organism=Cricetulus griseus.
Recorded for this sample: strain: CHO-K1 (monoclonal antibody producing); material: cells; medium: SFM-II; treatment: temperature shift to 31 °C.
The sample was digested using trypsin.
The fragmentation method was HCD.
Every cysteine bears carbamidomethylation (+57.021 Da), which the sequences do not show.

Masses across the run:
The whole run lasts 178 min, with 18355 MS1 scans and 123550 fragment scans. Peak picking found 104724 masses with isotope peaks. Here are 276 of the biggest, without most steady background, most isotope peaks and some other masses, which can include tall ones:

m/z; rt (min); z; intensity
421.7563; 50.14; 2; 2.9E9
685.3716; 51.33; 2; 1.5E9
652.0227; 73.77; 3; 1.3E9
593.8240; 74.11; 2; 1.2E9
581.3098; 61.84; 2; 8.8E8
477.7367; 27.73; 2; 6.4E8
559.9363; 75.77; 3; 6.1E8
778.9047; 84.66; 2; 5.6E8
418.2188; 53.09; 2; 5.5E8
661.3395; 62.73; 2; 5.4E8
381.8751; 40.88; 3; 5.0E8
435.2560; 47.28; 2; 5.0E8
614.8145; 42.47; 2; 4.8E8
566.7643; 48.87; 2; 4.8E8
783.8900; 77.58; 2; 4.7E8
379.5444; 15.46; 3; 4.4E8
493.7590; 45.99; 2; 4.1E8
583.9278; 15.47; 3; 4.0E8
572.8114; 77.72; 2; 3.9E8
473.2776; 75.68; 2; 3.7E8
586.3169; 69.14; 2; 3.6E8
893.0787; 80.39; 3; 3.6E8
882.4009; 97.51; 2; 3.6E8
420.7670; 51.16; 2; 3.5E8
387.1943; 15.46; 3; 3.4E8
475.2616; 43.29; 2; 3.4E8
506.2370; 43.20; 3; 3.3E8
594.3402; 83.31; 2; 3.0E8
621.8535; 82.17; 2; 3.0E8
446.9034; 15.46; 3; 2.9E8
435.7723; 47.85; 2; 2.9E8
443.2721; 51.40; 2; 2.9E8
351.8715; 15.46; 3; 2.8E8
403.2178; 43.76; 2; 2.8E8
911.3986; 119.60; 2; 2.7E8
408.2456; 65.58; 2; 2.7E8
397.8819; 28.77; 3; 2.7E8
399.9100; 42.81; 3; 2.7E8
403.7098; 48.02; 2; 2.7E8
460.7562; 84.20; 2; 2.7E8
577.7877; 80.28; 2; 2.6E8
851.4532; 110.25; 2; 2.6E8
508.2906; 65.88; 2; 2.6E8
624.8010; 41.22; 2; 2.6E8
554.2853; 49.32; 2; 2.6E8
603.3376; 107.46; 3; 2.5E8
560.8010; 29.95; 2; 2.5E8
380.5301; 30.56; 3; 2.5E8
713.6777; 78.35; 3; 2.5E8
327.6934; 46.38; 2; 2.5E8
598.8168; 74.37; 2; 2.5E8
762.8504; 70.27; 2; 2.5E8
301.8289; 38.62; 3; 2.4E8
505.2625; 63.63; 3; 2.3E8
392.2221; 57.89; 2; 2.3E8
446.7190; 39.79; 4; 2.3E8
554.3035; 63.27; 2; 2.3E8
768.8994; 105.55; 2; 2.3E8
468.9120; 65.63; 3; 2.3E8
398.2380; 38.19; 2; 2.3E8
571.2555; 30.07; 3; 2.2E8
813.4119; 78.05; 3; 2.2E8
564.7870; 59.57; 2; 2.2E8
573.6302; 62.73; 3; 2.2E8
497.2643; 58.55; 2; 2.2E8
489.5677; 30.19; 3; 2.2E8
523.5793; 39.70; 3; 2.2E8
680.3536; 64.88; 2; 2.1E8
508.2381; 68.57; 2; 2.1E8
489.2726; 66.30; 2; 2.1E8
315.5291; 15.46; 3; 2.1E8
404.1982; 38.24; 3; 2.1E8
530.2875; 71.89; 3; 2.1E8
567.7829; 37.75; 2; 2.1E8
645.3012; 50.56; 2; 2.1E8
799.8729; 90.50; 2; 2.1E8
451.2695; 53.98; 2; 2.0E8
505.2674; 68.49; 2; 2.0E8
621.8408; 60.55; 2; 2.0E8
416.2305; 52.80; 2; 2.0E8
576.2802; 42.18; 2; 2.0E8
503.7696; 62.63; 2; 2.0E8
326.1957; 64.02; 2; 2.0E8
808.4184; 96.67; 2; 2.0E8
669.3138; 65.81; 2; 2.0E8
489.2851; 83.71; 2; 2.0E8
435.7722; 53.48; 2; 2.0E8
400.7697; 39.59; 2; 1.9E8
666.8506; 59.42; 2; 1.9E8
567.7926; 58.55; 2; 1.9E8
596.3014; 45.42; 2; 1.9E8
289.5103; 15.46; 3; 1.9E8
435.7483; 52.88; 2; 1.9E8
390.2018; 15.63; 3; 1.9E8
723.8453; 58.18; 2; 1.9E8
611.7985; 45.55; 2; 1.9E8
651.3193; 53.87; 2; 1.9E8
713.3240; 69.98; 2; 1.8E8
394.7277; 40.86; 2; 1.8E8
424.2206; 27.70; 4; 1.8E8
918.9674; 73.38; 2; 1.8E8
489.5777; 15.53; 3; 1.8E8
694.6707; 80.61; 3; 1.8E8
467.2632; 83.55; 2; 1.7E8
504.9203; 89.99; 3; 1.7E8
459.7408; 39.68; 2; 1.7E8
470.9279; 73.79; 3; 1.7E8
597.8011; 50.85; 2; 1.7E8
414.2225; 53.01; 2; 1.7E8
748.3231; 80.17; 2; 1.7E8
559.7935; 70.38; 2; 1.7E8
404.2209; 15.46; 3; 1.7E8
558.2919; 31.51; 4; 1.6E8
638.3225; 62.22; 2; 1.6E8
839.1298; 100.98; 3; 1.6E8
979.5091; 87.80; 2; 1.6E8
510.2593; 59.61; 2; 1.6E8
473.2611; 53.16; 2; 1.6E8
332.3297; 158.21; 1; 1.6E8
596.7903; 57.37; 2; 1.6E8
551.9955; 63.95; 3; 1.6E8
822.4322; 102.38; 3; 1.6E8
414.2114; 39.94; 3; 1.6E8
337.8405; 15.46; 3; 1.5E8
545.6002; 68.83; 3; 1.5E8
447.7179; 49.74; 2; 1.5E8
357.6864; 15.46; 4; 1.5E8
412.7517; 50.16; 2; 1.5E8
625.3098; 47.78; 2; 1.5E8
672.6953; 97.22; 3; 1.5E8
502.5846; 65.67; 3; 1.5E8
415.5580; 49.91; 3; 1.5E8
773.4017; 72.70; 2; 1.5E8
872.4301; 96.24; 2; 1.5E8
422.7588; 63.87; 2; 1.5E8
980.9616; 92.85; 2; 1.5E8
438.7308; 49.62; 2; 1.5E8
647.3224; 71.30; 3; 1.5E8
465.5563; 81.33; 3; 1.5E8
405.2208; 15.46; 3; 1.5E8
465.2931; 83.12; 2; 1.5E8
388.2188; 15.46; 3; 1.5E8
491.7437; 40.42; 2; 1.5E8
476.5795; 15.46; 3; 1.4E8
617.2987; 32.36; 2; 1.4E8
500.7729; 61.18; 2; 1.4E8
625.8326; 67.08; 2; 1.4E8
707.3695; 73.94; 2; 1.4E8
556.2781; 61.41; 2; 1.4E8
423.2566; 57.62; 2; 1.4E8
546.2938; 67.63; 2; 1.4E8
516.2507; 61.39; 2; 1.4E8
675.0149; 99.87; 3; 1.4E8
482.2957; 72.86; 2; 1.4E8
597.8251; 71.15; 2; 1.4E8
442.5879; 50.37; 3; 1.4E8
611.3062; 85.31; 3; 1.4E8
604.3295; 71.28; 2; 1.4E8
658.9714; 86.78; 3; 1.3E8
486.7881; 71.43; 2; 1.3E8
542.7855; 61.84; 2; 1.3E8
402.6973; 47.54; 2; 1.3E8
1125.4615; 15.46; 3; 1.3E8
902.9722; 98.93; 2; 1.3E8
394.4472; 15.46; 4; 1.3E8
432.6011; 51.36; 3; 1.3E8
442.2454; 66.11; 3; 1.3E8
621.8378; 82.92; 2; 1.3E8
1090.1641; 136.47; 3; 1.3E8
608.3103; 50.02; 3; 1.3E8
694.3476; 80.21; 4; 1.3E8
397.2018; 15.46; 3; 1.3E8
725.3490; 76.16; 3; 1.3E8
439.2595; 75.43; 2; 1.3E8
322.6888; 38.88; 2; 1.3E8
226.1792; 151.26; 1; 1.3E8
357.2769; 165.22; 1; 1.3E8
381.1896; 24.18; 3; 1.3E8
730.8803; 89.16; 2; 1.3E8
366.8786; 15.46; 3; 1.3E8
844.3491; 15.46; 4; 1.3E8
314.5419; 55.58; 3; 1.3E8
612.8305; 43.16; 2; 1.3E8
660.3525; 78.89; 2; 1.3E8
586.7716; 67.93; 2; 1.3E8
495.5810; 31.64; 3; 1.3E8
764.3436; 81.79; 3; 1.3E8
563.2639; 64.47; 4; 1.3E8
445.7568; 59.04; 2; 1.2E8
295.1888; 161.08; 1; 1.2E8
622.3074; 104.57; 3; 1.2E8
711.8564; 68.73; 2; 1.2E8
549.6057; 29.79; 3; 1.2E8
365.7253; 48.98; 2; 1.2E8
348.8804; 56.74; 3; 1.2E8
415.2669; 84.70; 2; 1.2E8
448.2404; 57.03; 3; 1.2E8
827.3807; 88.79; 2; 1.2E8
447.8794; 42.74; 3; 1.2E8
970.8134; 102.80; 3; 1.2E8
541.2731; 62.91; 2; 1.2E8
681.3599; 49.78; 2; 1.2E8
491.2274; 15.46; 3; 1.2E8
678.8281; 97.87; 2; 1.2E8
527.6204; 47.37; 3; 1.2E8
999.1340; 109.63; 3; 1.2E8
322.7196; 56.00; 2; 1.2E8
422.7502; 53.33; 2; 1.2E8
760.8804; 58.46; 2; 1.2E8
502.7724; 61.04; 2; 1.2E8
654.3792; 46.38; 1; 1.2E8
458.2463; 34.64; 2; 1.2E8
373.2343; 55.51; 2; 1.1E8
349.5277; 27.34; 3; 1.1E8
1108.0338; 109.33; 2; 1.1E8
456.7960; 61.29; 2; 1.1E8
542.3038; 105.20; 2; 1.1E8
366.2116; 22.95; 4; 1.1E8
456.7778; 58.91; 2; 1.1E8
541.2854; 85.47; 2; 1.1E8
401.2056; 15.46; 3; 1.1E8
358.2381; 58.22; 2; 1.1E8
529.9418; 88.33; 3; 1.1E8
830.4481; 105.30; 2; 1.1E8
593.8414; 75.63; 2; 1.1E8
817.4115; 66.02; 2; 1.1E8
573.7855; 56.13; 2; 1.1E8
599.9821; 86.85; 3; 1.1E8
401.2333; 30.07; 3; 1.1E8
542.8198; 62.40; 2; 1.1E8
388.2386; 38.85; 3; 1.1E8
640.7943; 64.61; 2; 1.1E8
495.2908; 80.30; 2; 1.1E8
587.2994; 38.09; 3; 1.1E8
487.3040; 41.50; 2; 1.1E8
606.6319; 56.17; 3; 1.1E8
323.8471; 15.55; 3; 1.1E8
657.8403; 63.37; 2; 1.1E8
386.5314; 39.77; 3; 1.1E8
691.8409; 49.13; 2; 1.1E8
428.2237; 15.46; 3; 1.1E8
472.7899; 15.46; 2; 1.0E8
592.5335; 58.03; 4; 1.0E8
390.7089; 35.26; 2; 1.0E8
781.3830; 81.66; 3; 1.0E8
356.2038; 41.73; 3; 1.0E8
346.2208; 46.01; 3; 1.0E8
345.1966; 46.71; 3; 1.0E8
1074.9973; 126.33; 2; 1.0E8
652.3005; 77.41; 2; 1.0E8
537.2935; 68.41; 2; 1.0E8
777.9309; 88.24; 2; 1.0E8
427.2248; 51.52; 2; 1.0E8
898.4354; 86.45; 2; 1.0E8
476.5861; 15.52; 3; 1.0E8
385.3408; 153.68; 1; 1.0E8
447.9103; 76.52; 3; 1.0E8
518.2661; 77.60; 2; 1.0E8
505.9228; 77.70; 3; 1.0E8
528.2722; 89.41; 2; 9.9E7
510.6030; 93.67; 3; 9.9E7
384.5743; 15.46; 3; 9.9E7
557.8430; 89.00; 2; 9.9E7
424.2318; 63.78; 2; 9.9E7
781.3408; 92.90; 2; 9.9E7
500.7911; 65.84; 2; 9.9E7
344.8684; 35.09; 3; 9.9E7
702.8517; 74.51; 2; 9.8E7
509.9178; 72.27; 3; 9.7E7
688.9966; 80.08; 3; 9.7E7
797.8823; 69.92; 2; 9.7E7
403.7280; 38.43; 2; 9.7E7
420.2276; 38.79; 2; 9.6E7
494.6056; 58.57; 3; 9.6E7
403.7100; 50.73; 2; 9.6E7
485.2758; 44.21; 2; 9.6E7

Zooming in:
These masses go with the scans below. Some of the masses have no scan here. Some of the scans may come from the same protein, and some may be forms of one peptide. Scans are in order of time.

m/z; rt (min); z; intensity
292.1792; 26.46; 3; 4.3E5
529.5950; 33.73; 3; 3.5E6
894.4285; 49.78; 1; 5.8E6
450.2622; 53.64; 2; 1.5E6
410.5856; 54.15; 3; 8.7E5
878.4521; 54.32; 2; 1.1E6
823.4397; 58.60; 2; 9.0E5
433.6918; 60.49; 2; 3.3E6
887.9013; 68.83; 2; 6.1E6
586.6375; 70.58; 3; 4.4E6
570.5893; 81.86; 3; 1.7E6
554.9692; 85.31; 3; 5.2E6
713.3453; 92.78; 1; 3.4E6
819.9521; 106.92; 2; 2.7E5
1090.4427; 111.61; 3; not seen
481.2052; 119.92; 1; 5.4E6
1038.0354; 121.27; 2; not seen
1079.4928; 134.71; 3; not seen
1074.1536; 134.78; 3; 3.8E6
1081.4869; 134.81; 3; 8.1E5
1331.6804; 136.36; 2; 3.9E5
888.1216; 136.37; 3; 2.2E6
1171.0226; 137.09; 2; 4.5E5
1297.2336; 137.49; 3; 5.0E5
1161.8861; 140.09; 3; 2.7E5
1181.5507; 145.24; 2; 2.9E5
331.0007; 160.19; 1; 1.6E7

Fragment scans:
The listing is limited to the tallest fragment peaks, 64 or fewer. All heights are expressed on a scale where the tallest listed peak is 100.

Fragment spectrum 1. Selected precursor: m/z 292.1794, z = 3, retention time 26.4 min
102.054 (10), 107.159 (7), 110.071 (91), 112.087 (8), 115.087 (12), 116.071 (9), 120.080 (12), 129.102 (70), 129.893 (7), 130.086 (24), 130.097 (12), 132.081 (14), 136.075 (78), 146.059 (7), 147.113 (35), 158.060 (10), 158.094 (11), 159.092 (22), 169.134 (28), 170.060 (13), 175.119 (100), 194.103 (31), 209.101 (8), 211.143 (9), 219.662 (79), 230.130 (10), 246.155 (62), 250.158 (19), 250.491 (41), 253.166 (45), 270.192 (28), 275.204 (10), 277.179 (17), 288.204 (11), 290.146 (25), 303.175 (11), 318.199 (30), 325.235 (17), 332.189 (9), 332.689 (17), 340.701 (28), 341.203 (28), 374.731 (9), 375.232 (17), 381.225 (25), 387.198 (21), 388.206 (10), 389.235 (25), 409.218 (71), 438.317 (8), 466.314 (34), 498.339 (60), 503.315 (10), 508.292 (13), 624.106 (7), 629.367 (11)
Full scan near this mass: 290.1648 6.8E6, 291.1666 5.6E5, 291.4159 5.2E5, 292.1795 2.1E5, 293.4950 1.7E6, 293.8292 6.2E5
Top candidate: LRPVYAR
Estimated probability: 0.99
Assigned peaks: {"Imm-R-NH3": 112.087, "Imm-Y": 136.075, "y1-NH3": 158.094, "y1": 175.119, "y2": 246.155, "b2-NH3": 253.166, "b2": 270.192, "y5++": 303.175, "y6++": 381.225, "y3": 409.218, "a4": 438.317, "b4": 466.314, "y4": 508.292}

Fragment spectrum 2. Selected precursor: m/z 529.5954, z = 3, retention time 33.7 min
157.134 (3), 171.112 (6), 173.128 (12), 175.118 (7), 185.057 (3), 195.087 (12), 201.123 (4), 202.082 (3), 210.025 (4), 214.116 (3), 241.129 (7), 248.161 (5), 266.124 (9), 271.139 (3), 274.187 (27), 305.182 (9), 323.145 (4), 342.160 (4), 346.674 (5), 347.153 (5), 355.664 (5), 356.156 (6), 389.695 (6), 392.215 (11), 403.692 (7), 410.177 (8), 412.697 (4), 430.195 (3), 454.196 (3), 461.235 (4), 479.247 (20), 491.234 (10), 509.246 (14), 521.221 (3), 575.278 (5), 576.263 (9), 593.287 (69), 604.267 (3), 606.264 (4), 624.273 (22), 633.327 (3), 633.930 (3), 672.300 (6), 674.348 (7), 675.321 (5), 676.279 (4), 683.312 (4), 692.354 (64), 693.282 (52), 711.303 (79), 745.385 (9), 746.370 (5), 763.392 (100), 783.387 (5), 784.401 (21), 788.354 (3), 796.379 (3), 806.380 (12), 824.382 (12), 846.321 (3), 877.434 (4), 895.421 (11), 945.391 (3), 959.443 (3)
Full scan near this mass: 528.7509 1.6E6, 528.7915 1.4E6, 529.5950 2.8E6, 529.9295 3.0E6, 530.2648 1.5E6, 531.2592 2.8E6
Top candidate: GHAGSVDSIAVNSSGTK
Estimated probability: 0.99
Assigned peaks: {"int AV": 171.112, "int SI-CO": 173.128, "b2": 195.087, "int SI": 201.123, "int NS": 202.082, "int VN": 214.116, "y2": 248.161, "b3": 266.124, "y3": 305.182, "b4": 323.145, "b8-H2O++": 347.153, "b8++": 356.156, "y4": 392.215, "b9-H2O++": 403.692, "b5": 410.177, "b9++": 412.697, "y5-H2O": 461.235, "y5": 479.247, "b6-H2O": 491.234, "b6": 509.246, "y6-H2O": 575.278, "y6-NH3": 576.263, "y6": 593.287, "b7-H2O": 606.264, "b7": 624.273, "y7-H2O": 674.348, "y7-NH3": 675.321, "a8": 683.312, "y7": 692.354, "b8": 711.303, "y8-H2O": 745.385, "y8-NH3": 746.370, "y8": 763.392, "b9-H2O": 806.380, "b9": 824.382, "b10": 895.421}

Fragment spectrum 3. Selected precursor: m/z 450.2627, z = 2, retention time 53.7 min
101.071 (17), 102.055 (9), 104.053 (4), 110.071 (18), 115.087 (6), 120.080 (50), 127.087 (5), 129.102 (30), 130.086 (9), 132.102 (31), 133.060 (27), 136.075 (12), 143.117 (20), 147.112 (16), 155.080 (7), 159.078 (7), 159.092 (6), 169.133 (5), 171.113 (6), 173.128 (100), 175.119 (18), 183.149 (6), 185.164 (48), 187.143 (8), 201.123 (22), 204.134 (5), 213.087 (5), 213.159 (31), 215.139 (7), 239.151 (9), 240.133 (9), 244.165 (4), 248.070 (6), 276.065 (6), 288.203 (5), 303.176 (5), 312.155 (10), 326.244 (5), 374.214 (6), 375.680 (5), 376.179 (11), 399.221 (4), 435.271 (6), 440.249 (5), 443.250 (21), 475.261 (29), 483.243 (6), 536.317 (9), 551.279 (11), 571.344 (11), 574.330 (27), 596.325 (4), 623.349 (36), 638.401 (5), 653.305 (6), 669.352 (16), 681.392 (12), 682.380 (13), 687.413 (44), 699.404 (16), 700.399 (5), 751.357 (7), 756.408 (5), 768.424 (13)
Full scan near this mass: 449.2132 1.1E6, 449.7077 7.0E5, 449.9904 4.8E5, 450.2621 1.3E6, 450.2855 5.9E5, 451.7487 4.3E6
Top candidate: SLQKPDVL
Estimated probability: 0.99
Assigned peaks: {"Imm-Q": 101.071, "y1": 132.102, "a2": 173.128, "b2": 201.123, "y2-H2O": 213.159, "b3-NH3": 312.155, "b4-NH3": 440.249, "y4": 443.250, "b5-H2O": 536.317, "y5": 571.344, "b6": 669.352, "y6-H2O": 681.392, "y6-NH3": 682.380, "y6": 699.404, "b7": 768.424}

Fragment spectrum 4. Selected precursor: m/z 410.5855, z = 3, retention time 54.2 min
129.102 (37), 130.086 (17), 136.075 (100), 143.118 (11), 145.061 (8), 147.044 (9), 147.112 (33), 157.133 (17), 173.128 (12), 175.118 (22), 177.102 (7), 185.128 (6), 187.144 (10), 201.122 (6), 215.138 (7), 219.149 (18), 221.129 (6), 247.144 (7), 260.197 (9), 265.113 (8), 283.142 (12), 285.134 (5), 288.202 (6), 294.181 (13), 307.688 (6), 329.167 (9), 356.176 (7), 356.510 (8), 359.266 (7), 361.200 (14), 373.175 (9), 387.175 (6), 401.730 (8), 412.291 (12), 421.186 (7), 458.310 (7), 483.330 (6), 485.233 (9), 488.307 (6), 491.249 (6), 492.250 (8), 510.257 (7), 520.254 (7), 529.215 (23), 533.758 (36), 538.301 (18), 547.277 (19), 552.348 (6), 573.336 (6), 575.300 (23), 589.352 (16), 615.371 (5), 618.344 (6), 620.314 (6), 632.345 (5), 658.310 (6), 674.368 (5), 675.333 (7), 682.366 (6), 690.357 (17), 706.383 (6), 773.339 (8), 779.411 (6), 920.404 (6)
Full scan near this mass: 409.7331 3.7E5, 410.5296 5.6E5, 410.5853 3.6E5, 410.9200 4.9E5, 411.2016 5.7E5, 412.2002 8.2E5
Top candidate: KLAVASATEVLK
Estimated probability: 0.90
Assigned peaks: {"y1-H2O": 129.102, "y1-NH3": 130.086, "y1": 147.112, "y2": 260.197, "y3": 359.266, "b4": 412.291, "b5": 483.330, "y4": 488.307, "b6-H2O": 552.348, "y5": 589.352}

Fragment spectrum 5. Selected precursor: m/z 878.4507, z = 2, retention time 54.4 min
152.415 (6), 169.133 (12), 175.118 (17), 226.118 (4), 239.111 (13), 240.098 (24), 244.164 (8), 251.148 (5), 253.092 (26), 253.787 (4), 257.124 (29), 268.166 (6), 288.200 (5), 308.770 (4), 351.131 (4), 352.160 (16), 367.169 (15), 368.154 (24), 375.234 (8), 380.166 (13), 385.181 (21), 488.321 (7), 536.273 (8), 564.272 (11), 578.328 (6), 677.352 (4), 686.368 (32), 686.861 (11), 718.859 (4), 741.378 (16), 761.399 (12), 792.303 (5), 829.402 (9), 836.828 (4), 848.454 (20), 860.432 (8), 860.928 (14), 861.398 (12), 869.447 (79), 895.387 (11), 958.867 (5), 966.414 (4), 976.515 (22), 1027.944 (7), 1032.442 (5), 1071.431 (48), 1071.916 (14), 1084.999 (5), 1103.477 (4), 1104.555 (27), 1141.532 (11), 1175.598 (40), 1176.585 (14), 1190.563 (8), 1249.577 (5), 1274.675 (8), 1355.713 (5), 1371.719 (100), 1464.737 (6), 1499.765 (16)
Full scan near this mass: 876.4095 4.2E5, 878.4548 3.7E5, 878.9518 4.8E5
Top candidate: QQQPVAQQSGSELSLR
Estimated probability: 0.99
Assigned peaks: {"y1": 175.118, "int QP": 226.118, "b2-H2O": 239.111, "b2-NH3": 240.098, "b2": 257.124, "int PVA": 268.166, "y2": 288.200, "b3-H2O": 367.169, "b3-NH3": 368.154, "y3": 375.234, "b3": 385.181, "y4": 488.321, "b5-NH3": 564.272, "y13-H2O++": 677.352, "y13++": 686.368, "y14-H2O++": 741.378, "y8": 848.454, "precursor-H2O++": 869.447, "y9": 976.515, "y10": 1104.555, "y11": 1175.598, "y12": 1274.675, "y13": 1371.719, "y14": 1499.765}

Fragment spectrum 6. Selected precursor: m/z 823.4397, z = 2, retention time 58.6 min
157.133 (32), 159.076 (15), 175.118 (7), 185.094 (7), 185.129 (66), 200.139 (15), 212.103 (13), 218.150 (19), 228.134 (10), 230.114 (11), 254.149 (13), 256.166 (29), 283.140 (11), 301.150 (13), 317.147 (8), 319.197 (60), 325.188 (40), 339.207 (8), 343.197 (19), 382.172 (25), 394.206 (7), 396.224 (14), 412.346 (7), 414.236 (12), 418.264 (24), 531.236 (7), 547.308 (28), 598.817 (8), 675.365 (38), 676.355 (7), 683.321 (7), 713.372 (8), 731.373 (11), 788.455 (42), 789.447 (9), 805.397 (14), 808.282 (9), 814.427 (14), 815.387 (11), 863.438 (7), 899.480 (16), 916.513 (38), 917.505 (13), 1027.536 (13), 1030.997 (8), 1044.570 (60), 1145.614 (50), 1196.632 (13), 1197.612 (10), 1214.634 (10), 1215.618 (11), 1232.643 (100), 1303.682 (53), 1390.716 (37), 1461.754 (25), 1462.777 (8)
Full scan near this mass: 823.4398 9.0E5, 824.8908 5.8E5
Top candidate: LAASASTQQLQEVTAK
Estimated probability: 0.99
Assigned peaks: {"a2": 157.133, "int AS": 159.076, "b2": 185.129, "y2-H2O": 200.139, "int TQ-H2O": 212.103, "y2": 218.150, "int TQ": 230.114, "b3": 256.166, "int AASA": 301.150, "int STQ": 317.147, "y3": 319.197, "b4-H2O": 325.188, "b4": 343.197, "b5-H2O": 396.224, "b5": 414.236, "y4": 418.264, "y5": 547.308, "y6": 675.365, "y14++": 731.373, "y7": 788.455, "precursor-H2O++": 814.427, "y8-NH3": 899.480, "y8": 916.513, "y9-NH3": 1027.536, "y9": 1044.570, "y10": 1145.614, "y11-H2O": 1214.634, "y11-NH3": 1215.618, "y11": 1232.643, "y12": 1303.682, "y13": 1390.716, "y14": 1461.754}

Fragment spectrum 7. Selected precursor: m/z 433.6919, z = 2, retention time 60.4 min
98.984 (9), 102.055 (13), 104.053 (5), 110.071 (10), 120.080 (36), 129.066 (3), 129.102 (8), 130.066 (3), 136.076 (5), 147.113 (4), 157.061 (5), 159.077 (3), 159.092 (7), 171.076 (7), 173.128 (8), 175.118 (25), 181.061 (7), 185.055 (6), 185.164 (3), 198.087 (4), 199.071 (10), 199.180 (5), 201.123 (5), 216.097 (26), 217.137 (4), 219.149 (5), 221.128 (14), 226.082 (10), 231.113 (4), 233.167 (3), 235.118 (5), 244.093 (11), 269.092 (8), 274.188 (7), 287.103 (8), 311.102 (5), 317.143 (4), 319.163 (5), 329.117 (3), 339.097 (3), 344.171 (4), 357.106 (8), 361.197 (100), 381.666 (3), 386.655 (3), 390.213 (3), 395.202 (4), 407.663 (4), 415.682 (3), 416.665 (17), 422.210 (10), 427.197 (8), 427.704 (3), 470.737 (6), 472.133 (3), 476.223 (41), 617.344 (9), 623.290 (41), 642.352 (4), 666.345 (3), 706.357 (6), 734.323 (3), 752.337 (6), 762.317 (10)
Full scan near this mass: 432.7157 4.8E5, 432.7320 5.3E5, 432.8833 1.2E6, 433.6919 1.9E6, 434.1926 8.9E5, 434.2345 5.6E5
Top candidate: unknown

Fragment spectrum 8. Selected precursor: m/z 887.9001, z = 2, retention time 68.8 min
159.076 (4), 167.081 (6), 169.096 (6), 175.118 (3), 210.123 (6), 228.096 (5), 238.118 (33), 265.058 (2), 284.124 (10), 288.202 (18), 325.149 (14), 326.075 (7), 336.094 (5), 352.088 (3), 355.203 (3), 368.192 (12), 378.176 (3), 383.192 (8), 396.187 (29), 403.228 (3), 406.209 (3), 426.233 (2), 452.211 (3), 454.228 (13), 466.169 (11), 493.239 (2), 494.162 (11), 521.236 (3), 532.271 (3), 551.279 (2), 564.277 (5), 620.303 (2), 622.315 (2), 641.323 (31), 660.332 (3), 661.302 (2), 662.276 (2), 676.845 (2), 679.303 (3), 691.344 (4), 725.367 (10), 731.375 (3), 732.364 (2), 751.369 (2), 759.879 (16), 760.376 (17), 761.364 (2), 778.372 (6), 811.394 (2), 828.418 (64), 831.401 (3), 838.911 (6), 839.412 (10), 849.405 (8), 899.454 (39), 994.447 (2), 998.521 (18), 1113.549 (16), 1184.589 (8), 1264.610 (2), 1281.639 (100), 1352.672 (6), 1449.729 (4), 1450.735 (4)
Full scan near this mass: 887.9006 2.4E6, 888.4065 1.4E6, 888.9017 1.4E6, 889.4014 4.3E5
Top candidate: SAS(ph)PAPADVAPAQEDLR
Estimated probability: 0.99
Assigned peaks: {"b2": 159.076, "int PA": 169.096, "y1": 175.118, "b3-H3PO4": 228.096, "int S(ph)P": 265.058, "int PAD": 284.124, "y2": 288.202, "b4-H3PO4": 325.149, "b3": 326.075, "int AS(ph)P": 336.094, "int APAQ": 368.192, "int PADV": 383.192, "b5-H3PO4": 396.187, "y3": 403.228, "int PAPAD": 452.211, "int PADVA": 454.228, "a5": 466.169, "b6-H3PO4": 493.239, "b5": 494.162, "y4": 532.271, "int PAPADV": 551.279, "b7-H3PO4": 564.277, "y12++": 641.323, "y5": 660.332, "y13++": 676.845, "b8-H3PO4": 679.303, "y14++": 725.367, "y15-H3PO4++": 759.879, "y15-H3PO4++ isotope": 760.376, "b9-H3PO4": 778.372, "y7-NH3": 811.394, "y7": 828.418, "precursor-H3PO4++": 838.911, "precursor-H3PO4++ isotope": 839.412, "b10-H3PO4": 849.405, "y8": 899.454, "y9": 998.521, "y10": 1113.549, "y11": 1184.589, "y12-NH3": 1264.610, "y12": 1281.639, "y13": 1352.672, "y14": 1449.729, "y14 isotope": 1450.735}

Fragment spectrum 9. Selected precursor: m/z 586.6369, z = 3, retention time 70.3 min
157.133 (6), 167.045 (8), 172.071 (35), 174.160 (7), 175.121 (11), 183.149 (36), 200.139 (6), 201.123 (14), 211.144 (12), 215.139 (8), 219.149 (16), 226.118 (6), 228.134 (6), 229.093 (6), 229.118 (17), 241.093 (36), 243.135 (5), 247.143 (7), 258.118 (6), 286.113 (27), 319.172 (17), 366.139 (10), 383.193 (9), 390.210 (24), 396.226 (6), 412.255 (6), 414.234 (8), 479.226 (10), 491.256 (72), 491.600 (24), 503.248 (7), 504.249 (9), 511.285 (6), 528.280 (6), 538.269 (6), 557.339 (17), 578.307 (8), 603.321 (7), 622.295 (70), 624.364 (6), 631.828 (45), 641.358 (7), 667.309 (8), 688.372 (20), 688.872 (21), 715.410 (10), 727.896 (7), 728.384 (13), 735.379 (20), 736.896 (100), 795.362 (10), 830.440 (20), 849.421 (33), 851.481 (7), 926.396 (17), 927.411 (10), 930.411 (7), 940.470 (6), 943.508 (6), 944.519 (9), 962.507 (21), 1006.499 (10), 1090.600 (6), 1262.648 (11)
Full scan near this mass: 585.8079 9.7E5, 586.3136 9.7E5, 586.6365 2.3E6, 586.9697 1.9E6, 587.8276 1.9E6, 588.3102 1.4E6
Top candidate: GGGNPIGDKLNIMTAGSR
Estimated probability: 0.99
Assigned peaks: {"b3": 172.071, "y1": 175.121, "int PI-CO": 183.149, "int LN-CO": 200.139, "int PI": 211.144, "int LN": 228.134, "int GGN": 229.093, "a4": 258.118, "b4": 286.113, "y3": 319.172, "b5-NH3": 366.139, "int PIGD": 383.193, "y4": 390.210, "int IGDK": 414.234, "b6-NH3": 479.226, "y5": 491.256, "int PIGDK": 511.285, "y11++": 603.321, "y6": 622.295, "y12++": 631.828, "y13++": 688.372, "y13++ isotope": 688.872, "y14-H2O++": 727.896, "y14-NH3++": 728.384, "y7": 735.379, "y14++": 736.896, "y8": 849.421, "y9": 962.507, "b11-NH3": 1006.499, "y10": 1090.600, "y12": 1262.648}

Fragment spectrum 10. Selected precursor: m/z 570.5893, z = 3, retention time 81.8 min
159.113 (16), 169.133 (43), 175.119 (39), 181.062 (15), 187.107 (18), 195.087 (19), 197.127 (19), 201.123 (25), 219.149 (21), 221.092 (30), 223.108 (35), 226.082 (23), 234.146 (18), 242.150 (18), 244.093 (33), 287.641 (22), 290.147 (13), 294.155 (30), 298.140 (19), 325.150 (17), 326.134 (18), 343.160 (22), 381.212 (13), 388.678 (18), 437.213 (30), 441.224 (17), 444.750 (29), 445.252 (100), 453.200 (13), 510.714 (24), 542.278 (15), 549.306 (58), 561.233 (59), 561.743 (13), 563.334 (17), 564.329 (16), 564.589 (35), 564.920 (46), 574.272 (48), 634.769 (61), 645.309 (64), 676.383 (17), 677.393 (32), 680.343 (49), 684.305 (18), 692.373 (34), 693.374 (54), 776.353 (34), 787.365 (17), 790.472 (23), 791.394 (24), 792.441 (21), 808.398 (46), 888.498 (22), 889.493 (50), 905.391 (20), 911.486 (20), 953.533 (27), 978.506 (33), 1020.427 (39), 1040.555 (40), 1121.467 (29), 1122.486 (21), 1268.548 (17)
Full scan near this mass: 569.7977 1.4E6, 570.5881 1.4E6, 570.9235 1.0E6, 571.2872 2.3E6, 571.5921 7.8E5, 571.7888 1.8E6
Top candidate: QDVVFTDEMAHFDR
Estimated probability: 0.99
Assigned peaks: {"y1": 175.119, "b2-H2O": 226.082, "b2": 244.093, "y4++": 287.641, "y2": 290.147, "b3-H2O": 325.150, "b3-NH3": 326.134, "b3": 343.160, "y6++": 388.678, "y3": 437.213, "y7++": 453.200, "y8++": 510.714, "y9++": 561.233, "precursor-H2O+++": 564.589, "precursor-NH3+++": 564.920, "y4": 574.272, "y10++": 634.769, "y5": 645.309, "y11++": 684.305, "y6": 776.353, "b7-H2O": 787.365, "y7": 905.391, "y8": 1020.427, "y9": 1121.467, "y10": 1268.548}

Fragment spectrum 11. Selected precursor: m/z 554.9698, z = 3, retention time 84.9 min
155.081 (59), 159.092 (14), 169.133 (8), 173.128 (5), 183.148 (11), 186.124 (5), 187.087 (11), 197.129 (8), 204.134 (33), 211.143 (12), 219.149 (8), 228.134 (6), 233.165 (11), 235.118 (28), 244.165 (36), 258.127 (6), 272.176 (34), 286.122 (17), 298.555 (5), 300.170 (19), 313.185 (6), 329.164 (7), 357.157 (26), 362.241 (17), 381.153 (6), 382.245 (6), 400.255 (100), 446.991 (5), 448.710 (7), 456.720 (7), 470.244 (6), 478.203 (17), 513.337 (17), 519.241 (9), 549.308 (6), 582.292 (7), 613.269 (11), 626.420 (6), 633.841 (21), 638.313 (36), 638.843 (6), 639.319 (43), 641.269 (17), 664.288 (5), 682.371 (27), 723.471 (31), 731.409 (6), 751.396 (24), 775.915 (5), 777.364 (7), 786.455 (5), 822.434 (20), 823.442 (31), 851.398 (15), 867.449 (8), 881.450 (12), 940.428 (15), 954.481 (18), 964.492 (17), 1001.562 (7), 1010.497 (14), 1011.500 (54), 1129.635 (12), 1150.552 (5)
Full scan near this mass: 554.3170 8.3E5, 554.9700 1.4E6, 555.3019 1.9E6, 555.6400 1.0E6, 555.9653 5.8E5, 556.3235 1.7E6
Top candidate: IWPHQDYPLIPVGK
Estimated probability: 0.99
Assigned peaks: {"Imm-W": 159.092, "y2-H2O": 186.124, "y2": 204.134, "a2": 272.176, "b2": 300.170, "y7++": 362.241, "int HQD": 381.153, "y4-H2O": 382.245, "y4": 400.255, "int PHQD": 478.203, "y5": 513.337, "b8++": 519.241, "y6": 626.420, "y11++": 633.841, "int PHQDY": 641.269, "y12++": 682.371, "y7": 723.471, "b6": 777.364, "b7": 940.428, "y9": 1001.562, "y10": 1129.635, "b9": 1150.552}

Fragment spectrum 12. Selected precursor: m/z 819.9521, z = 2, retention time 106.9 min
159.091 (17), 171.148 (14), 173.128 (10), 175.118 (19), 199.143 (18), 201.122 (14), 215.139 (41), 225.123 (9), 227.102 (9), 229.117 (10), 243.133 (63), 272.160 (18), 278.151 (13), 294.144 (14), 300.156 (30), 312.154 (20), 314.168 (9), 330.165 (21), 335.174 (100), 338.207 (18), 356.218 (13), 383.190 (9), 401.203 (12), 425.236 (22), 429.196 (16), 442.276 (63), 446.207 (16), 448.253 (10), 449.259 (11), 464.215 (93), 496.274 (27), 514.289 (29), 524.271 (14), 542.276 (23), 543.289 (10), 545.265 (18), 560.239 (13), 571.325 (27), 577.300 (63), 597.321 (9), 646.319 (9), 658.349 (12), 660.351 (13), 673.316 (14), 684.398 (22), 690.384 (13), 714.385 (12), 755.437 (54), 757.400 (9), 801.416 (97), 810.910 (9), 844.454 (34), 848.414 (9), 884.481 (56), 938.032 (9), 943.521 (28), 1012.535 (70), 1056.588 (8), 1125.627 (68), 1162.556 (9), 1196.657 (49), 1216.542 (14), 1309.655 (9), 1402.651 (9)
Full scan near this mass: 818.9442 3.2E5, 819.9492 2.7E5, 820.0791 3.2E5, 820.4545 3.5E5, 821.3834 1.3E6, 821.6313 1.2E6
Top candidate: ELSLALQEALEPAVR
Estimated probability: 0.99
Assigned peaks: {"int LS-CO": 173.128, "y1": 175.118, "int LS": 201.122, "a2": 215.139, "b2-H2O": 225.123, "int EP": 227.102, "b2": 243.133, "int SLA": 272.160, "b3-H2O": 312.154, "int EAL": 314.168, "b3": 330.165, "b4-H2O": 425.236, "y4": 442.276, "b5-H2O": 496.274, "b5": 514.289, "y5": 571.325, "y6": 684.398, "y13-NH3++": 690.384, "b7": 755.437, "b8": 884.481, "y9": 1012.535, "y10": 1125.627, "y11": 1196.657}
Looks chimeric with: MGLKDTPTQEDWLVSVLPEGSR [z=3] - y5 545.265, b6 646.319, y6 658.349, y8 844.454, y9 943.521, b11 1216.542

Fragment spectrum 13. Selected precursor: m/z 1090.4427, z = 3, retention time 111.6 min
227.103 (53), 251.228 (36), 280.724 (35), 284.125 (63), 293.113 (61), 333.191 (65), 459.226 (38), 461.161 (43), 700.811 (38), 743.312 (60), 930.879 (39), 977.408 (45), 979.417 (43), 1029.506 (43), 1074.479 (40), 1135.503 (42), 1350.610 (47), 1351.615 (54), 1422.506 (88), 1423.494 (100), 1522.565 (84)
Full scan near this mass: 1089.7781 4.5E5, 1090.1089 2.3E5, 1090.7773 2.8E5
Top candidate: not identified

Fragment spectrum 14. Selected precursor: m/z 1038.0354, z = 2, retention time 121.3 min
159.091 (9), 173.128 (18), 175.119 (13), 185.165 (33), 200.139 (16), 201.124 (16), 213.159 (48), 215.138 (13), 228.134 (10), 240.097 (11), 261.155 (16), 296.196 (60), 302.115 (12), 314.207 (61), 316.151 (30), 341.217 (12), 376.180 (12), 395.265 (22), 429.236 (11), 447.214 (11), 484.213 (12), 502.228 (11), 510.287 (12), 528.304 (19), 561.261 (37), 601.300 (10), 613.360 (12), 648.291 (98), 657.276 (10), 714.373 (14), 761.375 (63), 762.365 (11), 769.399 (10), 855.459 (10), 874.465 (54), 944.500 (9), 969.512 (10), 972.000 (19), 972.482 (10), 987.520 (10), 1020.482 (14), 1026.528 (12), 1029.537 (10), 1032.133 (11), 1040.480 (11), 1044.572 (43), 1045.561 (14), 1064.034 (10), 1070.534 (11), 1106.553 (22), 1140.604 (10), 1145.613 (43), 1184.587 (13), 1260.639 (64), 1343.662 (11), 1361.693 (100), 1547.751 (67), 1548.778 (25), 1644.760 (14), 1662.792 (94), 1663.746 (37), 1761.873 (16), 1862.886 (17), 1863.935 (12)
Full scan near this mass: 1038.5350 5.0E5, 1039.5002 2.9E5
Top candidate: VLTVDWTDTGLLLSGGADNK
Estimated probability: 0.99
Assigned peaks: {"Imm-W": 159.091, "int TV-CO": 173.128, "a2": 185.165, "int TV": 201.124, "b2": 213.159, "int LT": 215.138, "y2": 261.155, "b3-H2O": 296.196, "int DW": 302.115, "b3": 314.207, "int TVD": 316.151, "y3": 376.180, "b4-H2O": 395.265, "int LTVD": 429.236, "y4": 447.214, "int TVDW": 502.228, "b5-H2O": 510.287, "b5": 528.304, "y6": 561.261, "y7": 648.291, "b6": 714.373, "y8": 761.375, "y9": 874.465, "precursor-NH3++": 1029.537, "y11": 1044.572, "b10-H2O": 1070.534, "y12": 1145.613, "y13": 1260.639, "y14-H2O": 1343.662, "y14": 1361.693, "y15": 1547.751, "y16-H2O": 1644.760, "y16": 1662.792, "y17": 1761.873, "y18": 1862.886}

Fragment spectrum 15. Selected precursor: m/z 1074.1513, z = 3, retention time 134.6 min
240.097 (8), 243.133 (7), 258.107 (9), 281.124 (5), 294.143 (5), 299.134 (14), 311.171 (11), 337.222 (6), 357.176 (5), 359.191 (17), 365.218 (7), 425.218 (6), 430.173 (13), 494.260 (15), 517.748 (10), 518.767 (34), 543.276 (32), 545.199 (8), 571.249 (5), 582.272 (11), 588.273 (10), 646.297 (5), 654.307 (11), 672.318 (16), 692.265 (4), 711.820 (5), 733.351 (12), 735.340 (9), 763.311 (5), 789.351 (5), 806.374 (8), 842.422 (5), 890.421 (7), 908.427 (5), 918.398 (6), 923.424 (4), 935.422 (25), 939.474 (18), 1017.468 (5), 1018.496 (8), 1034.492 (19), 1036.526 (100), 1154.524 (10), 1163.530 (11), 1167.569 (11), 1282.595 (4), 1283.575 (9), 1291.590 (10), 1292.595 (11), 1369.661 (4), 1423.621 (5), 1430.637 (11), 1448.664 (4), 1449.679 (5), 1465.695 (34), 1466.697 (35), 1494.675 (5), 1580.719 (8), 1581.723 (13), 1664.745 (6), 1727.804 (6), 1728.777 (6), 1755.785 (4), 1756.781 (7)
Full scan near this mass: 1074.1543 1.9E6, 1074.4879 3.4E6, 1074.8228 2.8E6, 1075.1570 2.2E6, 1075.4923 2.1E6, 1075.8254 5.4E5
Top candidate: NPVNYFAEVEQMAFDPSNMPPGIEPSPDK
Estimated probability: 0.99
Assigned peaks: {"int EQ-H2O": 240.097, "int EQ": 258.107, "int PSN-H2O": 281.124, "b3-NH3": 294.143, "int PSN": 299.134, "b3": 311.171, "int VEQ": 357.176, "y3": 359.191, "int PPGI": 365.218, "int PSNM": 430.173, "int PPGIE": 494.260, "y10++": 518.767, "y5": 543.276, "b5-NH3": 571.249, "b5": 588.273, "y6-H2O": 654.307, "y6": 672.318, "y14++": 733.351, "b6": 735.340, "b7-NH3": 789.351, "b7": 806.374, "y8": 842.422, "b8-NH3": 918.398, "b8": 935.422, "y9": 939.474, "b9-NH3": 1017.468, "b9": 1034.492, "y10": 1036.526, "b10": 1163.530, "y11": 1167.569, "b11": 1291.590, "b11 isotope": 1292.595, "y14-NH3": 1448.664, "y14-NH3 isotope": 1449.679, "y14": 1465.695, "y14 isotope": 1466.697, "y15": 1580.719, "y15 isotope": 1581.723, "y16": 1727.804}
Looks chimeric with: IEIESFFEGEDFSETLTR [z=2] - b2 243.133, y10 1154.524, y11 1283.575, y12 1430.637, y14 1664.745

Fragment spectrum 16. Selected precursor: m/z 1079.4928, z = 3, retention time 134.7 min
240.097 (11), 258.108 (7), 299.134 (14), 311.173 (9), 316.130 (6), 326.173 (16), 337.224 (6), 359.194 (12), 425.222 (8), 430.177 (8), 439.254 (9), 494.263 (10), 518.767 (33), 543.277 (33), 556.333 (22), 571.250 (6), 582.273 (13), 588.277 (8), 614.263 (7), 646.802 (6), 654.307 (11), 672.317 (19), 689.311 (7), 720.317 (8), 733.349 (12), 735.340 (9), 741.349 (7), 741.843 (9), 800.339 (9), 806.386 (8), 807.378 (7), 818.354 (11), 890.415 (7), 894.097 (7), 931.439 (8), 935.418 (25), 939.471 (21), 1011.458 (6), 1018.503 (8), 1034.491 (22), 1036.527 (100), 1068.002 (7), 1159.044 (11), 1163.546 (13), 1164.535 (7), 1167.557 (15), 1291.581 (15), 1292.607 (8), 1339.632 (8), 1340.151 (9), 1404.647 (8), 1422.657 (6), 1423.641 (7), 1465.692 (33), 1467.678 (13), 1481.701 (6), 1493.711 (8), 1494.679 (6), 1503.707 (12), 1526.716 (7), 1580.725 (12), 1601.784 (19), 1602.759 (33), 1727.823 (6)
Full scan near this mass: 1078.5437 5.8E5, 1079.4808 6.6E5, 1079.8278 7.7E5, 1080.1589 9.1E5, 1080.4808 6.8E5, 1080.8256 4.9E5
Relative to scan 15, this peptide measures about 16.02 Da heavier. Shared peaks include that scan's y9, y10, y10++, y11, y14, y14++, y15 and y16.
Top candidate: NPVNYFAEVEQM(ox)AFDPSNMPPGIEPSPDK
Estimated probability: 0.90
Assigned peaks: {"int EQ-H2O": 240.097, "int EQ": 258.108, "int PSN": 299.134, "b3": 311.173, "y3": 359.194, "b4": 425.222, "int PSNM": 430.177, "int PPGIE": 494.263, "y10++": 518.767, "y5": 543.277, "b5-NH3": 571.250, "b5": 588.277, "y6-H2O": 654.307, "y6": 672.317, "y14++": 733.349, "b6": 735.340, "b7": 806.386, "b8": 935.418, "y9": 939.471, "y10-H2O": 1018.503, "b9": 1034.491, "y10": 1036.527, "b10": 1163.546, "y11": 1167.557, "b11": 1291.581, "y14": 1465.692, "y15": 1580.725, "y16": 1727.823}

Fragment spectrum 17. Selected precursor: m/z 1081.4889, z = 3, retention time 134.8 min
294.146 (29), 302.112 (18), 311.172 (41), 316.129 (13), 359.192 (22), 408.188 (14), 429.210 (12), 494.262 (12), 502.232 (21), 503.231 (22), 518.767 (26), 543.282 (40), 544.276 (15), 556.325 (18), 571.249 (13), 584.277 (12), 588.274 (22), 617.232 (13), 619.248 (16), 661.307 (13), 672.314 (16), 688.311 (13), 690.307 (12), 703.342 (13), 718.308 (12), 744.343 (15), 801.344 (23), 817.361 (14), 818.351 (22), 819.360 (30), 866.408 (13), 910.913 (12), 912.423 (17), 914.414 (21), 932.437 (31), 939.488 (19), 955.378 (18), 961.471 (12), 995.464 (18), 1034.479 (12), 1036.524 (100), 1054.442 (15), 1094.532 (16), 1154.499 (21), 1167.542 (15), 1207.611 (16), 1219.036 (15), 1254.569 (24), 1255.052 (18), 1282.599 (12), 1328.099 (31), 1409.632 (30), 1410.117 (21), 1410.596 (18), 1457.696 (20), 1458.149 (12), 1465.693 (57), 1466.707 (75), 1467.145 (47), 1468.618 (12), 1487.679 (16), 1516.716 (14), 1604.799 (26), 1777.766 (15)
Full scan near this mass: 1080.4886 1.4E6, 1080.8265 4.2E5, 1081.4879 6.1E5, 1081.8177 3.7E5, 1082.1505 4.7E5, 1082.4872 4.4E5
Against scan 15, this peptide measures about 22.01 Da heavier. Shared peaks include that scan's b9, y3, y5, y6, y9, y10, y10++ and y14.
Top candidate: NPVNYFAEVEQMAFDPSNMPPGIEPSPDK with a sodium ion in place of a proton (+21.982 Da); the site is not settled
Estimated probability: 0.90
Assigned peaks: {"b3-NH3": 294.146, "b3": 311.172, "y3": 359.192, "b4-NH3": 408.188, "int PPGIE": 494.262, "y10++": 518.767, "y5": 543.282, "b5-NH3": 571.249, "b5": 588.274, "y6": 672.314, "b6-NH3": 718.308, "y17++": 910.913, "y9": 939.488, "b9": 1034.479, "y10": 1036.524, "y21++": 1154.499, "y22++": 1219.036, "y23++": 1254.569, "y24++": 1328.099, "y25++": 1409.632, "y26-NH3++": 1458.149, "y14": 1465.693, "y14 isotope": 1466.707, "b15": 1777.766}

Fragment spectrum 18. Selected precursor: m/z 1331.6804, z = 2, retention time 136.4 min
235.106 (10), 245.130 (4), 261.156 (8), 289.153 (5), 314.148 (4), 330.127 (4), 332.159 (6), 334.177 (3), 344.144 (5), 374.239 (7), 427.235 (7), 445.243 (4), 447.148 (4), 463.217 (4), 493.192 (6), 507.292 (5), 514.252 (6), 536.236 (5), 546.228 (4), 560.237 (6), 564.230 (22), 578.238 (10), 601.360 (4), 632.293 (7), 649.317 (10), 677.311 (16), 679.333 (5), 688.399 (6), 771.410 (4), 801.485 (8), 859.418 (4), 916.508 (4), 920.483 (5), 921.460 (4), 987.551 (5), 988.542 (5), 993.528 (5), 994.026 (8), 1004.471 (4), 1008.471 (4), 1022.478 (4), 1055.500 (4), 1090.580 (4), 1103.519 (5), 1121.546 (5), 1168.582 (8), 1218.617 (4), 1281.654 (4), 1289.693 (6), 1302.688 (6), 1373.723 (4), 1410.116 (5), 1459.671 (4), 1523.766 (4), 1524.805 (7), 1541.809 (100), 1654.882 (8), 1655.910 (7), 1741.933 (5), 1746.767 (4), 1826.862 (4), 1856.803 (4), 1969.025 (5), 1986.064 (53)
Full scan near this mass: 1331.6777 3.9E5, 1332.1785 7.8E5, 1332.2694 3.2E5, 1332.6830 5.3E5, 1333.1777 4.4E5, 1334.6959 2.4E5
Top candidate: YAIDDVPFSIPAASEVADLSNIINK
Estimated probability: 0.99
Assigned peaks: {"b2": 235.106, "int PF": 245.130, "y2": 261.156, "int PFS-H2O": 314.148, "int DDV": 330.127, "int PFS": 332.159, "int IDD": 344.144, "y3": 374.239, "int PFSI": 445.243, "b4": 463.217, "b5-H2O": 560.237, "b5": 578.238, "y5": 601.360, "a6": 649.317, "b6": 677.311, "y6": 688.399, "y15++": 771.410, "y7": 801.485, "y8": 916.508, "y9": 987.551, "y19++": 993.528, "y19++ isotope": 994.026, "b9": 1008.471, "b10": 1121.546, "b11": 1218.617, "y12": 1302.688, "y13": 1373.723, "y15-NH3": 1524.805, "y15": 1541.809, "y16": 1654.882, "y17": 1741.933, "y19-NH3": 1969.025, "y19": 1986.064}

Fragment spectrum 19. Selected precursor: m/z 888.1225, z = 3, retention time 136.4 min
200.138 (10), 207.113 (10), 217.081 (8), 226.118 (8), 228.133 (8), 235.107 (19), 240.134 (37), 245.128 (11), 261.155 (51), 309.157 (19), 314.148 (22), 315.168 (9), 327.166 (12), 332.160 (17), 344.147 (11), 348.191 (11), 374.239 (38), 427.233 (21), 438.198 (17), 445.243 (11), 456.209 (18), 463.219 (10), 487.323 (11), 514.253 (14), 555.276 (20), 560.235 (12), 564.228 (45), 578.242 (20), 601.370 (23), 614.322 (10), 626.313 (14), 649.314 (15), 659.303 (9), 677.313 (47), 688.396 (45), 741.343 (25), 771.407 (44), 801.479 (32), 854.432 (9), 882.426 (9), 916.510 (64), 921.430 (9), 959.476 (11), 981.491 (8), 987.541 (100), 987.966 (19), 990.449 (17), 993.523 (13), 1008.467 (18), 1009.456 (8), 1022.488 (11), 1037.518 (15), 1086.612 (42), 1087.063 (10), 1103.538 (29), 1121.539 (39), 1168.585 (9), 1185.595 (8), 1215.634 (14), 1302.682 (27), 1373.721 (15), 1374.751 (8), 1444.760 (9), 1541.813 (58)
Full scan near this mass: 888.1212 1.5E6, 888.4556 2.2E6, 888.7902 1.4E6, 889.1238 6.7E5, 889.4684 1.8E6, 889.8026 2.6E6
The same neutral mass as scan 18, in a different charge state and at about the same time. Recurring here: that scan's y7, y8, y9, y12, y13, y15, y15++ and y19++.
Top candidate: YAIDDVPFSIPAASEVADLSNIINK
Estimated probability: 0.99
Assigned peaks: {"int NI-CO": 200.138, "a2": 207.113, "int SE": 217.081, "int NI": 228.133, "b2": 235.107, "int PAA": 240.134, "int PF": 245.128, "y2": 261.155, "int PFS-H2O": 314.148, "int LSN": 315.168, "int PAAS": 327.166, "int PFS": 332.160, "int IDD": 344.147, "b3": 348.191, "y3": 374.239, "int PFSI": 445.243, "int PAASE": 456.209, "b4": 463.219, "y4": 487.323, "int PAASEV": 555.276, "b5-H2O": 560.235, "b5": 578.242, "y5": 601.370, "a6": 649.314, "b6-H2O": 659.303, "b6": 677.313, "y6": 688.396, "y15++": 771.407, "y7": 801.479, "y8": 916.510, "b8": 921.430, "y9": 987.541, "b9-H2O": 990.449, "y19++": 993.523, "b9": 1008.467, "y10": 1086.612, "b10-H2O": 1103.538, "b10": 1121.539, "y12": 1302.682, "y13": 1373.721, "y14": 1444.760, "y15": 1541.813}

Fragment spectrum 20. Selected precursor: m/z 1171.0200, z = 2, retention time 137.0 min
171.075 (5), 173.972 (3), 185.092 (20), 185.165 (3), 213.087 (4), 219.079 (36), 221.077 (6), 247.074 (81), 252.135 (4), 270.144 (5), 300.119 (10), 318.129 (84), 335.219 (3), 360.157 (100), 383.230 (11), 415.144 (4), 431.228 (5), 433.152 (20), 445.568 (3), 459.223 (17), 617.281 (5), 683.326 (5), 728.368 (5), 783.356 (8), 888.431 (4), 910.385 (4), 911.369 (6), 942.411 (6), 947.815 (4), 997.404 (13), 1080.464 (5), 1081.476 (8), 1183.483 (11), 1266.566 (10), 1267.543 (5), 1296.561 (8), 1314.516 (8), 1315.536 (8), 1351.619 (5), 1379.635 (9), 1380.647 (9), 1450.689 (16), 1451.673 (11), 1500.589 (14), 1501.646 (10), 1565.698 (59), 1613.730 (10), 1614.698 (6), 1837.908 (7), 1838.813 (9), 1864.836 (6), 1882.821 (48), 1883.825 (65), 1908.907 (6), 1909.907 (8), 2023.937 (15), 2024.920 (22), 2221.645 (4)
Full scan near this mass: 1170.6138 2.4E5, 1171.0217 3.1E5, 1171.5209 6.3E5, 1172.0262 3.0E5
Top candidate: DMLVPTALWSGDHDWLADPSD
Estimated probability: 0.99
Assigned peaks: {"int PS": 185.092, "int DP": 213.087, "a2": 219.079, "y2": 221.077, "b2": 247.074, "int PTA-H2O": 252.135, "int PTA": 270.144, "y3-H2O": 300.119, "y3": 318.129, "b3": 360.157, "int PTAL": 383.230, "y4-H2O": 415.144, "y4": 433.152, "b4": 459.223, "y6": 617.281, "b7": 728.368, "y12": 1314.516, "y13": 1500.589, "y17-H2O": 1864.836, "y17": 1882.821, "y17 isotope": 1883.825, "b17": 1908.907, "b17 isotope": 1909.907, "b18": 2023.937}

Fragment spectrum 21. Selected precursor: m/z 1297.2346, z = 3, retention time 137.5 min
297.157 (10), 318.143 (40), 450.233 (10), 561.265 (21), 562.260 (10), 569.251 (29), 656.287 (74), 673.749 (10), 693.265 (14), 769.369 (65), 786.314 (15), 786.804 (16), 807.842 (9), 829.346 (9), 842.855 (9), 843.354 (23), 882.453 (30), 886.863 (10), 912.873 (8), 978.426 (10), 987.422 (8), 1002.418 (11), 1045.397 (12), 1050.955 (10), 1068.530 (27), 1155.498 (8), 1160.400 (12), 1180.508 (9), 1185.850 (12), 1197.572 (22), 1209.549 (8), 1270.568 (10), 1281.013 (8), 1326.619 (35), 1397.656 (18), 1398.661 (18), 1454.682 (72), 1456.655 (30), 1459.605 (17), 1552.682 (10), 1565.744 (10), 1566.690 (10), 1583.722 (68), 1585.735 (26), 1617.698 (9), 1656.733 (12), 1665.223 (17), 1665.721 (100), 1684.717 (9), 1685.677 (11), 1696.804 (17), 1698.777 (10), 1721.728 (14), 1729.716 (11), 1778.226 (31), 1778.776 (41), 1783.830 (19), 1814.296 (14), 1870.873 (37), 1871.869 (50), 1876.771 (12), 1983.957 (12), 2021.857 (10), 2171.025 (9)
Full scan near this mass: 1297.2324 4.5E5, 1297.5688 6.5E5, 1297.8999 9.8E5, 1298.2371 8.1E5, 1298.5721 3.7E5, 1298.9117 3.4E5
Top candidate: YTAPQPEQCMFHDDWISSIEGAEEWILSGSYDK
Estimated probability: 0.90
Assigned peaks: {"int APQ": 297.157, "b3-H2O": 318.143, "b5": 561.265, "y5": 569.251, "y6": 656.287, "y7": 769.369, "y8": 882.453, "y9": 1068.530, "y10": 1197.572, "y11": 1326.619, "y12": 1397.656, "y12 isotope": 1398.661, "y13": 1454.682, "y14-NH3": 1566.690, "y14": 1583.722, "b27++": 1617.698, "y28-NH3++": 1656.733, "y28++": 1665.223, "y15": 1696.804, "y16": 1783.830, "y17": 1870.873, "y17 isotope": 1871.869, "y18": 1983.957}

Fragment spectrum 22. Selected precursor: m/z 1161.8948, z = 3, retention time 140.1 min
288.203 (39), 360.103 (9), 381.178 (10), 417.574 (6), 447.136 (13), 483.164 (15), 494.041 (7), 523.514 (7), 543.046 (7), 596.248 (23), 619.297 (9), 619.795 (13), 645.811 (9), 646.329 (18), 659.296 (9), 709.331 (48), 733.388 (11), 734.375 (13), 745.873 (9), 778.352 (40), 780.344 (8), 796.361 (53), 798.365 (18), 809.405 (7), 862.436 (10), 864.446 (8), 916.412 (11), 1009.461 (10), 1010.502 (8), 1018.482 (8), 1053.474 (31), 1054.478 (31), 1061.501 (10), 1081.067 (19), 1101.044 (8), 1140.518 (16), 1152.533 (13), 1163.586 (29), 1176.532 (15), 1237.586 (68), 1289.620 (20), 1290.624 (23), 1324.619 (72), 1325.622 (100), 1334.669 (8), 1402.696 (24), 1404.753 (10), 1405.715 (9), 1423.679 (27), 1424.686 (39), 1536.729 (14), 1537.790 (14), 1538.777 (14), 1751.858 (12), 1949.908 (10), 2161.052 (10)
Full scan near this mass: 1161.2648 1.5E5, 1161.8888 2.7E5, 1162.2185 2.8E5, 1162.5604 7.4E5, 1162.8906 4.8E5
Top candidate: (ac)-MDHGILSPPADLLSDEDVLVSPMFESTAADLR
Estimated probability: 0.90
Assigned peaks: {"y2": 288.203, "int DED": 360.103, "int PPAD": 381.178, "int SDED": 447.136, "b4": 483.164, "b5": 596.248, "y11++": 619.297, "b6": 709.331, "y7": 733.388, "b7-H2O": 778.352, "b7": 796.361, "y15-H2O++": 809.405, "y8": 862.436, "b10": 1061.501, "y10": 1140.518, "b11": 1176.532, "y11": 1237.586, "b12": 1289.620, "b12 isotope": 1290.624, "y12": 1324.619, "y12 isotope": 1325.622, "b13": 1402.696, "y13": 1423.679, "y13 isotope": 1424.686}

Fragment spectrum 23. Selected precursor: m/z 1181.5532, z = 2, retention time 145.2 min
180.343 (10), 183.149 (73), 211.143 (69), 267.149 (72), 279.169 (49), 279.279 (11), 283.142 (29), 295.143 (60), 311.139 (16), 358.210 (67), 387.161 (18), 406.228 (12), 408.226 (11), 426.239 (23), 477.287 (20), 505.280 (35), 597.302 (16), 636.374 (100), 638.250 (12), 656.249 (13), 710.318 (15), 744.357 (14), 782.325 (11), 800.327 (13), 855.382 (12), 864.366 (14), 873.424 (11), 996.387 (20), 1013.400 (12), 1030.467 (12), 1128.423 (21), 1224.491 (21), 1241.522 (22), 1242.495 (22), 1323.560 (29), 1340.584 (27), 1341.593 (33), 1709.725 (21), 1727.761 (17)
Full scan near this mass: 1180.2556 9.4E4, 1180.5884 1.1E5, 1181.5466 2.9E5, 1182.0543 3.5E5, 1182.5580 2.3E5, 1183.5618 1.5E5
Top candidate: FYTEDGNWDLVGNNTPIFFI
Estimated probability: 0.90
Assigned peaks: {"y2": 279.169, "a2": 283.142, "b2": 311.139, "int PIF": 358.210, "int GNNT": 387.161, "y3-H2O": 408.226, "y3": 426.239, "int PIFF": 505.280, "y5": 636.374, "b5-H2O": 638.250, "b5": 656.249, "b8-NH3": 996.387, "b8": 1013.400, "b9": 1128.423, "b10-NH3": 1224.491, "b10": 1241.522, "b11-NH3": 1323.560, "b11": 1340.584, "b11 isotope": 1341.593, "b15-NH3": 1709.725}

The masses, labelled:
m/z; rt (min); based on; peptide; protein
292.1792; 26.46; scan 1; LRPVYAR; Exosc6
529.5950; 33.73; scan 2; GHAGSVDSIAVNSSGTK; Wdr12
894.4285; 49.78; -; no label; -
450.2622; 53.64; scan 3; SLQKPDVL; Cat
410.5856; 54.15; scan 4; KLAVASATEVLK; Dnajc13
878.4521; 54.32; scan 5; QQQPVAQQSGSELSLR; Kif20a
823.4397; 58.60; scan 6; LAASASTQQLQEVTAK; Kif20a
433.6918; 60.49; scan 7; no label; -
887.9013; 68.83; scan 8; SAS(ph)PAPADVAPAQEDLR; G3bp1
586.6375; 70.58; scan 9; GGGNPIGDKLNIMTAGSR; Cat
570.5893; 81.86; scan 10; QDVVFTDEMAHFDR; Cat
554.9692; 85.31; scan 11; IWPHQDYPLIPVGK; Cat
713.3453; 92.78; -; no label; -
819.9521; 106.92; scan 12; ELSLALQEALEPAVR; Exosc6
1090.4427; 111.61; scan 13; no label; -
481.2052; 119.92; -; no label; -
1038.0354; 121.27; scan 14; VLTVDWTDTGLLLSGGADNK; Wdr12
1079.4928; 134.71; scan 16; NPVNYFAEVEQM(ox)AFDPSNMPPGIEPSPDK; Cat
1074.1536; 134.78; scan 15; NPVNYFAEVEQMAFDPSNMPPGIEPSPDK; Cat
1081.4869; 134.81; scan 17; NPVNYFAEVEQMAFDPSNMPPGIEPSPDK and a sodium ion in place of a proton (+21.982 Da), position not fixed by the fragments; Cat
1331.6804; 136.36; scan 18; YAIDDVPFSIPAASEVADLSNIINK; Wdr12
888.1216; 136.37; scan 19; YAIDDVPFSIPAASEVADLSNIINK; Wdr12
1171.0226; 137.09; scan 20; DMLVPTALWSGDHDWLADPSD; Lipa
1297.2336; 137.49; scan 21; YTAPQPEQCMFHDDWISSIEGAEEWILSGSYDK; Wdr12
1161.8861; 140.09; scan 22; (ac)-MDHGILSPPADLLSDEDVLVSPMFESTAADLR; Kif20a
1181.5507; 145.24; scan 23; FYTEDGNWDLVGNNTPIFFI; Cat
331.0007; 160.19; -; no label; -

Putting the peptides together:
- Scans 1 and 12: 2 peptides of Exosome complex component MTR3 (Exosc6, A0A8C2LEA3). These scans cover residues 36-42 and 121-135 of its 272 residues.
- Scans 2, 14, 18, 19 and 21: 4 peptides of Ribosome biogenesis protein WDR12 (Wdr12, G3GYV4). These scans cover residues 15-39, 89-121, 187-203 and 389-408 of its 423 residues.
- Scans 3, 9, 10, 11, 15, 16, 17 and 23: 6 peptides of Catalase (Cat, G3GYY6). These scans cover residues 48-55, 58-75, 81-94, 164-183, 330-343 and 349-377 of its 555 residues.
- Scans 5, 6 and 22: 3 peptides of Kinesin-like protein (Kif20a, A0A8C2LR41). These scans cover residues 1-32, 658-673 and 678-693 of its 888 residues.